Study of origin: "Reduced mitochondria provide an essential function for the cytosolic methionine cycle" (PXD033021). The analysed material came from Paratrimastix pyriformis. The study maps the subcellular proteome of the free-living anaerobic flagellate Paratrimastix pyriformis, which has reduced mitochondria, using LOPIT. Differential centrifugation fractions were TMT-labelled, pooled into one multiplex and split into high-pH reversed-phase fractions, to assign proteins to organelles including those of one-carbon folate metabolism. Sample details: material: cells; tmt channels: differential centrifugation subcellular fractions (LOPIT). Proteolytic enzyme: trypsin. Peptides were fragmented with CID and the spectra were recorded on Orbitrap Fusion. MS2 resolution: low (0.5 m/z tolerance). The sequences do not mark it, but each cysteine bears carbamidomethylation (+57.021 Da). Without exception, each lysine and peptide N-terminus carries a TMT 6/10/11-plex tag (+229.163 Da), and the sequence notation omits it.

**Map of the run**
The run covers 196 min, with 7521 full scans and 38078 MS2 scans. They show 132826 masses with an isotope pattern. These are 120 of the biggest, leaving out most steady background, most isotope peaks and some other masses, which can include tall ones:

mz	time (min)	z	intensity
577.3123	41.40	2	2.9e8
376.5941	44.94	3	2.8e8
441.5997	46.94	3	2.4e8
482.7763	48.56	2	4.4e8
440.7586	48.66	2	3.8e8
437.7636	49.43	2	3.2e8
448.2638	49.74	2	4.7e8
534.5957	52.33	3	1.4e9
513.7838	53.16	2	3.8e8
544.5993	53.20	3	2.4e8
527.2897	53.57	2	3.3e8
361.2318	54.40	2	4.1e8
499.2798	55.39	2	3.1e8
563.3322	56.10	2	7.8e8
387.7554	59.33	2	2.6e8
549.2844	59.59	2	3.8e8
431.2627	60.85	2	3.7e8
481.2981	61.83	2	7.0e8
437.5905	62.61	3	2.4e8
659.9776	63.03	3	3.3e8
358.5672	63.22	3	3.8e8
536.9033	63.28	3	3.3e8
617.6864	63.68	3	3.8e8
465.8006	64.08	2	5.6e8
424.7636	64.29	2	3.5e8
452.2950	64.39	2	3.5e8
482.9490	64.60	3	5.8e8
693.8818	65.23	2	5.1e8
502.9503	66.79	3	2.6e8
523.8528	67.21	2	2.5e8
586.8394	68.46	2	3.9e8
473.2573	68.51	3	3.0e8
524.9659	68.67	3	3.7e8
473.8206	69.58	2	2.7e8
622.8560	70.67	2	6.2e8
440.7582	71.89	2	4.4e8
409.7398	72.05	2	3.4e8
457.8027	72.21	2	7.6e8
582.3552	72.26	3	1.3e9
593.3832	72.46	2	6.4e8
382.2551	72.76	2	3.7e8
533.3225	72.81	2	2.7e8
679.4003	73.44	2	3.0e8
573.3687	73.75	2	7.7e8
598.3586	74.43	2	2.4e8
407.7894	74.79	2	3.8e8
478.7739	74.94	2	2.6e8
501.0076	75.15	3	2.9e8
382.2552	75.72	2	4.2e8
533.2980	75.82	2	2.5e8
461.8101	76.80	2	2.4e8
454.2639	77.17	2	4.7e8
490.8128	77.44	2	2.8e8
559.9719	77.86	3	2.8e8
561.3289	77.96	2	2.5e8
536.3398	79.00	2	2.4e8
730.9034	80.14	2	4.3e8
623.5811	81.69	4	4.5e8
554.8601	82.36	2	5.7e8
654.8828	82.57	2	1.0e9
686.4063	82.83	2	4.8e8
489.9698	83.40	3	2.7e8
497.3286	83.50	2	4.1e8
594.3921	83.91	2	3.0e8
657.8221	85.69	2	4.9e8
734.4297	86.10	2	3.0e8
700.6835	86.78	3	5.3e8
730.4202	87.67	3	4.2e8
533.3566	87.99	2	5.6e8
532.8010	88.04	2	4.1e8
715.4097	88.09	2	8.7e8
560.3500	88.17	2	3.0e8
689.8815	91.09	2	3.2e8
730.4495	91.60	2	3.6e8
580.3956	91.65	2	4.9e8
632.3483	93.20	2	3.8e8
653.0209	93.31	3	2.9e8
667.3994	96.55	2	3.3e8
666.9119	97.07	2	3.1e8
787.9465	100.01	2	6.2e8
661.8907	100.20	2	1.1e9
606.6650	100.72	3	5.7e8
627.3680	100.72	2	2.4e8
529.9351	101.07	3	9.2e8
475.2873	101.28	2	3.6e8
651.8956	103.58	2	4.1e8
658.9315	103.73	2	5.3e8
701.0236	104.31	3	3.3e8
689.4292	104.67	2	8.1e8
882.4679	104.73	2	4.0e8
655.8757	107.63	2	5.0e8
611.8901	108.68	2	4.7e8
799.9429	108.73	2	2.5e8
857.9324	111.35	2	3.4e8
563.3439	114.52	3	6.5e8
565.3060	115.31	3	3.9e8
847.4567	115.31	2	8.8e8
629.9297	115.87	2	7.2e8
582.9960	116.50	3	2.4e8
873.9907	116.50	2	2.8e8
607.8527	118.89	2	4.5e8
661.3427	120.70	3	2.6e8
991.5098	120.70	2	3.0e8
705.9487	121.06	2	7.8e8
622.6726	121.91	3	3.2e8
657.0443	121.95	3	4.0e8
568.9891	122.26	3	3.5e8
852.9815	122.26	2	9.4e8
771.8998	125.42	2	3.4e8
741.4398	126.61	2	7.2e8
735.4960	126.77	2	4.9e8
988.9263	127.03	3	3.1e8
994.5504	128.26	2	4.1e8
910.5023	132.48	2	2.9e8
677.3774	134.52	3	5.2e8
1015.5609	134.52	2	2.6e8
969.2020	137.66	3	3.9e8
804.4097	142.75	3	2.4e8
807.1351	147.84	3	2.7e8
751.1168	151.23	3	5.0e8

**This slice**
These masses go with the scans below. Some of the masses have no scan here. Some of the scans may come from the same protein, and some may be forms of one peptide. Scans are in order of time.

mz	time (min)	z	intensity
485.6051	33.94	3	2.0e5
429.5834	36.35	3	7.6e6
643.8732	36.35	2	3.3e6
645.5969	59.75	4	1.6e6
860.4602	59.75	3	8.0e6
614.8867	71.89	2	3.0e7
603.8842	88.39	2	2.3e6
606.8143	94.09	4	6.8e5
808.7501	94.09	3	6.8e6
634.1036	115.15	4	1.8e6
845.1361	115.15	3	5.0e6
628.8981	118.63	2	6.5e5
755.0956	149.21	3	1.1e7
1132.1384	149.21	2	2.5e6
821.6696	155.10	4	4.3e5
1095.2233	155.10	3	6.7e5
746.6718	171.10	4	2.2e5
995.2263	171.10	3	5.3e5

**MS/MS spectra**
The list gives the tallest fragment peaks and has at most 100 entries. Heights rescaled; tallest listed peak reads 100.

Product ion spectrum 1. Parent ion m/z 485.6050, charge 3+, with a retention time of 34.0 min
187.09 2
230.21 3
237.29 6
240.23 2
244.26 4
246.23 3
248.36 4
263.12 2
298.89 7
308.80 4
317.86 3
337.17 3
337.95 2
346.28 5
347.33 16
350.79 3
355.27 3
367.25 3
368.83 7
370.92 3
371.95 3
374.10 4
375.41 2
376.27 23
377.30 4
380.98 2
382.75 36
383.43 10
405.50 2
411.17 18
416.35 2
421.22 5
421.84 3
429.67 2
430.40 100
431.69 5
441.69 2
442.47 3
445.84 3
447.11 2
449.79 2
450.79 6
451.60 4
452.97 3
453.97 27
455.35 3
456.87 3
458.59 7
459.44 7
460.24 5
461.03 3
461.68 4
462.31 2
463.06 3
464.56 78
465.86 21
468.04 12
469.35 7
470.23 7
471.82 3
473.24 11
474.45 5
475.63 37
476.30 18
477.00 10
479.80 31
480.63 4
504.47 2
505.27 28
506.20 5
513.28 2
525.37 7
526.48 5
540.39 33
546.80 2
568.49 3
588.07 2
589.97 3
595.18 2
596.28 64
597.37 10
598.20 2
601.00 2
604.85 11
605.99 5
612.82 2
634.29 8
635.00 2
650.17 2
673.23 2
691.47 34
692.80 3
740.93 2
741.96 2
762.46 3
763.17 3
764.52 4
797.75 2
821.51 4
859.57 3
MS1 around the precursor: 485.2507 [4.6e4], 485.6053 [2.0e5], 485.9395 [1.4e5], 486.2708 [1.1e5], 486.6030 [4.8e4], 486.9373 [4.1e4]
Interpreted peaks: y1+ 376.27; y2+ 505.27; y3+ 634.29; y4+ 691.47; y5+ 762.46; y6++ 430.40; y7++ 465.86; b1+ 367.25; b4+ 596.28; b5++ 347.33; b6++ 382.75; b7++ 411.17; b8++ 475.63; b9++ 540.39; precursor-H2O+++ 479.80; y1+ 13C 377.30; y2+ 13C 506.20; b4+ 13C 597.37
Rank 1: HSAAPAGEEK
ID confidence: 99%

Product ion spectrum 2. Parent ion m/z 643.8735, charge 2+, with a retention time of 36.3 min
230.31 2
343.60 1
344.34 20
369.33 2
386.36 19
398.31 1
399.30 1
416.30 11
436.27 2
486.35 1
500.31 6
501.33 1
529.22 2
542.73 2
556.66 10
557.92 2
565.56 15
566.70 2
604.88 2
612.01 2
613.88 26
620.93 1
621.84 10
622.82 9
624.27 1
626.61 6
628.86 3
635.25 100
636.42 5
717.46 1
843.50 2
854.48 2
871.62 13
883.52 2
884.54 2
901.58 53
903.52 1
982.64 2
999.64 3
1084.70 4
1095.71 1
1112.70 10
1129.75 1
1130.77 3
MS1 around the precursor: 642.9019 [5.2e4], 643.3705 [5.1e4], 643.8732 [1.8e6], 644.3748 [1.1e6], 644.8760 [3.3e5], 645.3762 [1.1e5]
Interpreted peaks: y3+ 416.30; y8+ 901.58; b1+ 386.36; b6+ 871.62; b6++ 436.27; b7+ 999.64; b7++ 500.31; b8+ 1112.70; b6-NH3+ 854.48; a8+ 1084.70; precursor-H2O++ 635.25
Rank 1: RPSATEQLR
ID confidence: 85%

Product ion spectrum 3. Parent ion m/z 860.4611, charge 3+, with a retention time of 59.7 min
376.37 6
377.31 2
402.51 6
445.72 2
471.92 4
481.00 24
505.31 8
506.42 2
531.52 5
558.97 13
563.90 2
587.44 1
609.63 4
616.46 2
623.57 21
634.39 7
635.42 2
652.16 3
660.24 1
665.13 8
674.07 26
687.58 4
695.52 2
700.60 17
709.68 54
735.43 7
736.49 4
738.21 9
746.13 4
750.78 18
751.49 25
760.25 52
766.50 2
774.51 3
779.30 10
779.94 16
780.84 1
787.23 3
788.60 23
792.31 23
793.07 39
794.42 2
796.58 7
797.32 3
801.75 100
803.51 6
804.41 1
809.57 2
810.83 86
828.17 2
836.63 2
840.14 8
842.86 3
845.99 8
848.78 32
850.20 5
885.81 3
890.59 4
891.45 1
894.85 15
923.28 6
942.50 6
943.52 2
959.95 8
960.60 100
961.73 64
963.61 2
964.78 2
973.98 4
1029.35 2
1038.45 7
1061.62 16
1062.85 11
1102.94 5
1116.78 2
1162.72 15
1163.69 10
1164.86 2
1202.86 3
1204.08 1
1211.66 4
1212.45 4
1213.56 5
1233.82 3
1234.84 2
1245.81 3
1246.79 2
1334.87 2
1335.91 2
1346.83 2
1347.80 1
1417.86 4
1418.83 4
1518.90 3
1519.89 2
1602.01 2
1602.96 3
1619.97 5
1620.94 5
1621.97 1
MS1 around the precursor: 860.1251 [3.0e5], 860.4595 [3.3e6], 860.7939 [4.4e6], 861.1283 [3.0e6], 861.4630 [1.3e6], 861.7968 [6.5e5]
Interpreted peaks: y1+ 376.37; y2+ 505.31; y3+ 634.39; y4+ 735.43; y5+ 792.31; y7+ 960.60; y7++ 481.00; y8+ 1061.62; y9+ 1162.72; y10+ 1233.82; y11+ 1334.87; b3+ 803.51; b4+ 890.59; b6+ 1116.78; b6++ 558.97; b7+ 1245.81; b7++ 623.57; b8++ 674.07; b9+ 1417.86; b9++ 709.68; b10+ 1518.90; b10++ 760.25; b11+ 1619.97; b11++ 810.83; b13++ 894.85; b14++ 923.28; y5-H2O+ 774.51; y7-H2O+ 942.50; b9-H2O++ 700.60; b11-H2O++ 801.75; y1+ 13C 377.31; y2+ 13C 506.42; y3+ 13C 635.42; y4+ 13C 736.49; b3+ 13C 804.41; b4+ 13C 891.45; y7+ 13C 961.73; y9+ 13C 1163.69; y10+ 13C 1234.84; b7+ 13C 1246.79; y11+ 13C 1335.91; b9+ 13C 1418.83; b10+ 13C 1519.89; b11+ 13C 1620.94
Rank 1: KSESPEETATTPAGTEEK
ID confidence: 99%

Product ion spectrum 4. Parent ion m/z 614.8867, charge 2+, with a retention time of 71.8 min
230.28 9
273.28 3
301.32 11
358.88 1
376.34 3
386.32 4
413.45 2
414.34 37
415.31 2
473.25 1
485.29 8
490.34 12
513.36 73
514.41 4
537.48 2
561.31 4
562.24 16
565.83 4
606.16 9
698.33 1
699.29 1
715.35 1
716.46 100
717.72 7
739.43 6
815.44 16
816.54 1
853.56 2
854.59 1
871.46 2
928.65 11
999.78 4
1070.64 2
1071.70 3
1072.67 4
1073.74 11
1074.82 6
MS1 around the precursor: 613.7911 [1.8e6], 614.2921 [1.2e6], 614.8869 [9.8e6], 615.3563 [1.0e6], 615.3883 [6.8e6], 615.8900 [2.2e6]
Interpreted peaks: y1+ 376.34; y2+ 490.34; y4+ 716.46; y5+ 815.44; y6+ 928.65; b1+ 301.32; b2+ 414.34; b3+ 513.36; b5+ 739.43; b6+ 853.56; a1+ 273.28; a2+ 386.32; a3+ 485.29; precursor-H2O++ 606.16; b2+ 13C 415.31; b3+ 13C 514.41; y5+ 13C 816.54; b6+ 13C 854.59
Rank 1: ALVPENK
ID confidence: 90%

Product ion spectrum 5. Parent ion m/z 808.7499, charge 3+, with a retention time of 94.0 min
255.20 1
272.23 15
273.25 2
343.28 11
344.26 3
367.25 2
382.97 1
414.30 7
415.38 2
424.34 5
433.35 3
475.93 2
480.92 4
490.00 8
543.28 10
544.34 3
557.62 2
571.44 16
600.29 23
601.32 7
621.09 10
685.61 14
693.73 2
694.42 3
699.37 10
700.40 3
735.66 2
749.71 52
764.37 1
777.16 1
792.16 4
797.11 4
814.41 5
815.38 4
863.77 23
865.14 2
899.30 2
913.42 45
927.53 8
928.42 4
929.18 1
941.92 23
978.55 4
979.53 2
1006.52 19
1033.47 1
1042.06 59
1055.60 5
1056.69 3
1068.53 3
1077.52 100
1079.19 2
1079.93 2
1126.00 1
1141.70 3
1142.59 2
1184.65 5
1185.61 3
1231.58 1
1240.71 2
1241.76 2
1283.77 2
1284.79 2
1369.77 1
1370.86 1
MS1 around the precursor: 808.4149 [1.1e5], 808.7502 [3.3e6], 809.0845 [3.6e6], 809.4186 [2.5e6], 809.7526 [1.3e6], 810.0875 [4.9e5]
Interpreted peaks: y2+ 272.23; y3+ 343.28; y4+ 414.30; y5+ 543.28; y6+ 600.29; y7+ 699.37; y8+ 814.41; y9+ 927.53; y10+ 1055.60; y11+ 1184.65; y12+ 1283.77; b1+ 367.25; b6++ 433.35; b7+ 978.55; b7++ 490.00; b8+ 1141.70; b8++ 571.44; b9+ 1240.71; b9++ 621.09; b10+ 1369.77; b10++ 685.61; b11++ 749.71; b13++ 863.77; b14++ 913.42; b15++ 941.92; b18++ 1077.52; b12-H2O++ 797.11; y4+ 13C 415.38; y5+ 13C 544.34; y6+ 13C 601.32; y7+ 13C 700.40; y9+ 13C 928.42; b7+ 13C 979.53; y10+ 13C 1056.69; b8+ 13C 1142.59; y11+ 13C 1185.61; y12+ 13C 1284.79; b10+ 13C 1370.86
Rank 1: HPNADTLYVEQIDVGEAAPR
ID confidence: 99%

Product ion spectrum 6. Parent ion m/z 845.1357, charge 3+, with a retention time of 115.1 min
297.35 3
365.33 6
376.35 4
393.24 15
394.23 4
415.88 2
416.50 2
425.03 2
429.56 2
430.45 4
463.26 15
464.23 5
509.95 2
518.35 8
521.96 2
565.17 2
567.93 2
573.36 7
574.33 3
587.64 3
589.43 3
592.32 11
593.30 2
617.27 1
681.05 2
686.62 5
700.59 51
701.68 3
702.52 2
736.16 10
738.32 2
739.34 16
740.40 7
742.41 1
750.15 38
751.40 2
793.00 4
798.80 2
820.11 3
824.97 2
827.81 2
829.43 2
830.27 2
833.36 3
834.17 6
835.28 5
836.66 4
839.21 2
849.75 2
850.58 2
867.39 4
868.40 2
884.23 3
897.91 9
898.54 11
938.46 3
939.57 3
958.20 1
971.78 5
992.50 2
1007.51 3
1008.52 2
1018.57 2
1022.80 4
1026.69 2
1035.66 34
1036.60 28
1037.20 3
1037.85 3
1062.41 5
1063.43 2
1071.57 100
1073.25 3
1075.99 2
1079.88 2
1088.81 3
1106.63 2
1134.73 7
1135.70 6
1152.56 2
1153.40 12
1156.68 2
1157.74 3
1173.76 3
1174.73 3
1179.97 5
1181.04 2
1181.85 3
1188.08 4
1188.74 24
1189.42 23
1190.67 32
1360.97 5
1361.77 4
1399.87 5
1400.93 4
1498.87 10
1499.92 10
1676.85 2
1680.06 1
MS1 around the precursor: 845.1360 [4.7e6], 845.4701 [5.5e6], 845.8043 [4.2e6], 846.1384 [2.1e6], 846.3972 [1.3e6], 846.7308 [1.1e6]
Interpreted peaks: y1+ 376.35; y2+ 463.26; y3+ 592.32; y4+ 739.34; y5+ 867.39; y6+ 938.46; y7+ 1035.66; y7++ 518.35; y8+ 1134.73; y10++ 681.05; y16++ 1022.80; y17++ 1071.57; b1+ 393.24; b3+ 589.43; b7++ 521.96; b8+ 1173.76; b10+ 1399.87; b10++ 700.59; b11+ 1498.87; b11++ 750.15; b13++ 834.17; b14++ 897.91; b15++ 971.78; a1+ 365.33; b1+ 13C 394.23; y2+ 13C 464.23; y3+ 13C 593.30; y4+ 13C 740.40; y5+ 13C 868.40; y7+ 13C 1036.60; y8+ 13C 1135.70; b8+ 13C 1174.73; b10+ 13C 1400.93; b11+ 13C 1499.92
Rank 1: YPVLRPSMPEVPAQFESK
ID confidence: 99%

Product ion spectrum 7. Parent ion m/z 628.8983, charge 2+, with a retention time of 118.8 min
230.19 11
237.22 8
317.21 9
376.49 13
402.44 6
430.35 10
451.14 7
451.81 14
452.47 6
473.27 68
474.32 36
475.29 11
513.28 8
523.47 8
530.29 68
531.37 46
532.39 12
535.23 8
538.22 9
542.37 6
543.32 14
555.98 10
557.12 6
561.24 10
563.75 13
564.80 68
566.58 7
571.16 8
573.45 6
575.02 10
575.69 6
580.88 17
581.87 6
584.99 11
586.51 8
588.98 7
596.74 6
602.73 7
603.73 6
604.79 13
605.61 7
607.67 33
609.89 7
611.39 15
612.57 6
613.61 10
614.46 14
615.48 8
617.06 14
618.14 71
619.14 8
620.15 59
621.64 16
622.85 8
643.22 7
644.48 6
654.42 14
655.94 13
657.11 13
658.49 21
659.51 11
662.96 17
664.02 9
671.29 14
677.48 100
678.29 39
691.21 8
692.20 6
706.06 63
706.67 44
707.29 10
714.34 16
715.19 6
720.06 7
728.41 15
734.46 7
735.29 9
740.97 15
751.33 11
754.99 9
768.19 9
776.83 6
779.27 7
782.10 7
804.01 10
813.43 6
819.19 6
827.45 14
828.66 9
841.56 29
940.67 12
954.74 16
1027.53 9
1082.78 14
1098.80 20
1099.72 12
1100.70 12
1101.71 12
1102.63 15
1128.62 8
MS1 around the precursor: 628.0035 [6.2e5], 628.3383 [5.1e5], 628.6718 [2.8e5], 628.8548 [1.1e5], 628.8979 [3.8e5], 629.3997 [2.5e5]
Interpreted peaks: y5+ 586.51; y6+ 714.34; y7+ 827.45; y8+ 940.67; b1+ 317.21; b2+ 430.35; b3+ 543.32; b4+ 671.29; b5+ 728.41; b6+ 841.56; b7+ 954.74; b8+ 1082.78; b4-NH3+ 654.42; a2+ 402.44; precursor-H2O++ 620.15; y6+ 13C 715.19
Rank 1: SLLQGLLQR
ID confidence: 90%

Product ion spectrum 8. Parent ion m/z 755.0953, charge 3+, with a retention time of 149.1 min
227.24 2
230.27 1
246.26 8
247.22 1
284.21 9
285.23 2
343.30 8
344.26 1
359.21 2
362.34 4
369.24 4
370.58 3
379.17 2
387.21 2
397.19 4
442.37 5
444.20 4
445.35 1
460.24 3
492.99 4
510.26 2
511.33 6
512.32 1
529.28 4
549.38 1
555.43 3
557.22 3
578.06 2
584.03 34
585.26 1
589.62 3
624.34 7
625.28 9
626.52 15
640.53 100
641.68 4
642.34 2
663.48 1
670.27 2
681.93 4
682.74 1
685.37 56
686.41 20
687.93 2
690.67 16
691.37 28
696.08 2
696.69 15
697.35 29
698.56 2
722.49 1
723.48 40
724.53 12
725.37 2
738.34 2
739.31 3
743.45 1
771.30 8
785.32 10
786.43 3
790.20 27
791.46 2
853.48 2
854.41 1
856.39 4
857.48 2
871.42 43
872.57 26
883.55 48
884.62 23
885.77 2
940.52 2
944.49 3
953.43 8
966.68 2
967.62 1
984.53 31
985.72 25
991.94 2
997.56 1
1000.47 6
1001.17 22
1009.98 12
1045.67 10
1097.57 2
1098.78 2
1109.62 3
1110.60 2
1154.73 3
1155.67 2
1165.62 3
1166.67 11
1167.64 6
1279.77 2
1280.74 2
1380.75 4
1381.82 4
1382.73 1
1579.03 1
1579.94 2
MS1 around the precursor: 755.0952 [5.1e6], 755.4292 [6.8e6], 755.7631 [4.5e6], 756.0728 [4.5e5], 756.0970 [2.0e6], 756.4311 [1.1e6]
Interpreted peaks: y2+ 246.26; y3+ 359.21; y4+ 460.24; y6+ 685.37; y8+ 871.42; y9+ 984.53; y9++ 492.99; y10+ 1097.57; y11+ 1154.73; y13+ 1380.75; y13++ 691.37; b3+ 511.33; b4+ 624.34; b5+ 723.48; b6+ 883.55; b8+ 1109.62; b9+ 1166.67; b9++ 584.03; b10++ 640.53; b11++ 697.35; b13++ 790.20; b17++ 1009.98; y7-H2O+ 738.34; y7-NH3+ 739.31; y13-H2O++ 681.93; b11-H2O++ 687.93; b1+ or y6++ 343.30; b3+ 13C 512.32; y6+ 13C 686.41; b5+ 13C 724.53; y8+ 13C 872.57; b6+ 13C 884.62; y11+ 13C 1155.67; b9+ 13C 1167.64; y13+ 13C 1381.82
Rank 1: LPALVCPEGILDAPQTIAR
ID confidence: 99%

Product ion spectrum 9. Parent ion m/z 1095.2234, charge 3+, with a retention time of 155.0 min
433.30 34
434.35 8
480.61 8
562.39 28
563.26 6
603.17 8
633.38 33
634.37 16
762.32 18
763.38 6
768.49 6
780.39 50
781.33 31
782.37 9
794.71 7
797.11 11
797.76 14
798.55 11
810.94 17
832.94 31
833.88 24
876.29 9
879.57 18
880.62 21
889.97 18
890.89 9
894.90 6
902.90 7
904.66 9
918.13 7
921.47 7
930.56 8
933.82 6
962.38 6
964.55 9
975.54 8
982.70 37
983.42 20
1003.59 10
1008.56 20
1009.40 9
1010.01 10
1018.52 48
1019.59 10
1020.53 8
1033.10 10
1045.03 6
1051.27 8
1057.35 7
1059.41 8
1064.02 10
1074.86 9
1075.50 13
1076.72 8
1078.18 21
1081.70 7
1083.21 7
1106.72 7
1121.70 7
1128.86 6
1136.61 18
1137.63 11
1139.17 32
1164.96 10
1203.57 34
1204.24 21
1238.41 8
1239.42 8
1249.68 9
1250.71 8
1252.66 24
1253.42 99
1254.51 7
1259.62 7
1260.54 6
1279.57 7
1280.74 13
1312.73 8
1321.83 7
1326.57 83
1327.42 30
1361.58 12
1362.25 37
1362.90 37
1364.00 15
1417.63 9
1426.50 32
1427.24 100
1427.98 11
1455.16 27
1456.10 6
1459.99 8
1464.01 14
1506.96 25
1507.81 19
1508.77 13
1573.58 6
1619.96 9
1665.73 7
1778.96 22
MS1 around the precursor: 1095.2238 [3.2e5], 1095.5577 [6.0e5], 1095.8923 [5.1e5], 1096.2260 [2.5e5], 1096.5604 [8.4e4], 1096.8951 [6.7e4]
Interpreted peaks: y2+ 433.30; y3+ 562.39; y4+ 633.38; y5+ 780.39; y6+ 879.57; y7+ 1008.56; y8+ 1136.61; y9+ 1249.68; y13+ 1619.96; y13++ 810.94; y21++ 1259.62; b6+ 930.56; b9+ 1279.57; b13++ 832.94; b15++ 918.13; b16++ 982.70; b18++ 1074.86; b20++ 1203.57; b21++ 1252.66; b22++ 1326.57; b23++ 1361.58; b24++ 1426.50; b25++ 1455.16; b14-H2O++ 880.62; b11++ or y5-H2O+ 762.32; y2+ 13C 434.35; y3+ 13C 563.26; y4+ 13C 634.37; y5+ 13C 781.33; y7+ 13C 1009.40; y8+ 13C 1137.63; y9+ 13C 1250.71
Rank 1: HIDTAYAYDNEAAIGEALQEVFAEGK
ID confidence: 99%

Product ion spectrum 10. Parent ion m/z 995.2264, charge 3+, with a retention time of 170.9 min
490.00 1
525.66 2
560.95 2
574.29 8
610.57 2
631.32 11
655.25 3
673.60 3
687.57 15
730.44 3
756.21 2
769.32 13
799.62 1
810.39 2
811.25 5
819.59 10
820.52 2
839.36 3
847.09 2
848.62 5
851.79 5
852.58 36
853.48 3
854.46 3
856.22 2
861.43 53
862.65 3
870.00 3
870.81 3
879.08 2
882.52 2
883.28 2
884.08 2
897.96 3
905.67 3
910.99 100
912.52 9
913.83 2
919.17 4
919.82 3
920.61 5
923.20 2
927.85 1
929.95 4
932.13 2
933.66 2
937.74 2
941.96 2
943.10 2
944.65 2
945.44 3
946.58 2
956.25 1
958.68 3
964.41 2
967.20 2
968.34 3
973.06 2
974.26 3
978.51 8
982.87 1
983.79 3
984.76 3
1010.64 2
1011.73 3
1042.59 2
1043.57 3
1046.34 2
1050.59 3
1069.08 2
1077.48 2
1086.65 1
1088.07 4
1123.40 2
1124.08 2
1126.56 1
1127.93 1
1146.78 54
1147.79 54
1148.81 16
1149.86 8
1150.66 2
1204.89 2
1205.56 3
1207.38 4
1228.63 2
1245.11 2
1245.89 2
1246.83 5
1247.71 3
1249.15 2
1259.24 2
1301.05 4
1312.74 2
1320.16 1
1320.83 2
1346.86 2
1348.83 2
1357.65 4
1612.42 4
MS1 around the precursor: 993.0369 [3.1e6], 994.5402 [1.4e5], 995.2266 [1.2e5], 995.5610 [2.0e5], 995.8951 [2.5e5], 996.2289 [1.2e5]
Interpreted peaks: y11+ 1146.78; y12+ 1245.89; y13+ 1346.86; y17++ 919.17; b3+ 655.25; b4+ 769.32; b5+ 882.52; b7+ 1147.79; b8++ 631.32; b9++ 687.57; b11++ 819.59; b12++ 870.00; b7++ or y11++ 574.29; b12-H2O++ or b12-NH3++ 861.43; b7+ 13C 1148.81
Rank 1: YFDNIQHILYTTVPAPLQAALLPR
ID confidence: 99%

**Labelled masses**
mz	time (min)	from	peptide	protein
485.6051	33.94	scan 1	HSAAPAGEEK	Aminoacyl tRNA synthase complex-interacting multifunctional protein 1 (A0ABQ8UN33)
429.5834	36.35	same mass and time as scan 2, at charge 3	RPSATEQLR	Uncharacterized protein (A0ABQ8UCP0)
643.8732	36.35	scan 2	RPSATEQLR	Uncharacterized protein (A0ABQ8UCP0)
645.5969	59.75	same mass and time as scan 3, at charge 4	KSESPEETATTPAGTEEK	Uncharacterized protein (A0ABQ8UCP0)
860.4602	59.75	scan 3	KSESPEETATTPAGTEEK	Uncharacterized protein (A0ABQ8UCP0)
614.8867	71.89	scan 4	ALVPENK	Aminoacyl tRNA synthase complex-interacting multifunctional protein 1 (A0ABQ8UN33)
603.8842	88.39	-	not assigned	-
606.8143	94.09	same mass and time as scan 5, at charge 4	HPNADTLYVEQIDVGEAAPR	Aminoacyl tRNA synthase complex-interacting multifunctional protein 1 (A0ABQ8UN33)
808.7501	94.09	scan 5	HPNADTLYVEQIDVGEAAPR	Aminoacyl tRNA synthase complex-interacting multifunctional protein 1 (A0ABQ8UN33)
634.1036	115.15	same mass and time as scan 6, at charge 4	YPVLRPSMPEVPAQFESK	Uncharacterized protein (A0ABQ8UCP0)
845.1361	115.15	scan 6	YPVLRPSMPEVPAQFESK	Uncharacterized protein (A0ABQ8UCP0)
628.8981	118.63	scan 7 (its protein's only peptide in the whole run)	SLLQGLLQR	Uncharacterized protein (A0ABQ8UG98) (rests on one peptide)
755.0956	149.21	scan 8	LPALVCPEGILDAPQTIAR	Aminoacyl tRNA synthase complex-interacting multifunctional protein 1 (A0ABQ8UN33)
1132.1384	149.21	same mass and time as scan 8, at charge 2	LPALVCPEGILDAPQTIAR	Aminoacyl tRNA synthase complex-interacting multifunctional protein 1 (A0ABQ8UN33)
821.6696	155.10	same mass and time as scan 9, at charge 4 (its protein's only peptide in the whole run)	HIDTAYAYDNEAAIGEALQEVFAEGK	Aldose reductase A (A0ABQ8UFD7) (rests on one peptide)
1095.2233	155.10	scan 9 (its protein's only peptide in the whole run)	HIDTAYAYDNEAAIGEALQEVFAEGK	Aldose reductase A (A0ABQ8UFD7) (rests on one peptide)
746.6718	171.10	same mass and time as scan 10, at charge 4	YFDNIQHILYTTVPAPLQAALLPR	Aminoacyl tRNA synthase complex-interacting multifunctional protein 1 (A0ABQ8UN33)
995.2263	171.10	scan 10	YFDNIQHILYTTVPAPLQAALLPR	Aminoacyl tRNA synthase complex-interacting multifunctional protein 1 (A0ABQ8UN33)

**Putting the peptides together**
- Scans 1, 4, 5, 8 and 10: 5 peptides of Aminoacyl tRNA synthase complex-interacting multifunctional protein 1 (PAPYR_3929, A0ABQ8UN33). These scans cover residues 45-70, 168-191, 217-226 and 321-340 of its 1817 residues.
- Scans 2, 3 and 6: 3 peptides of Uncharacterized protein (PAPYR_8745, A0ABQ8UCP0). These scans cover residues 103-129 and 228-245 of its 596 residues.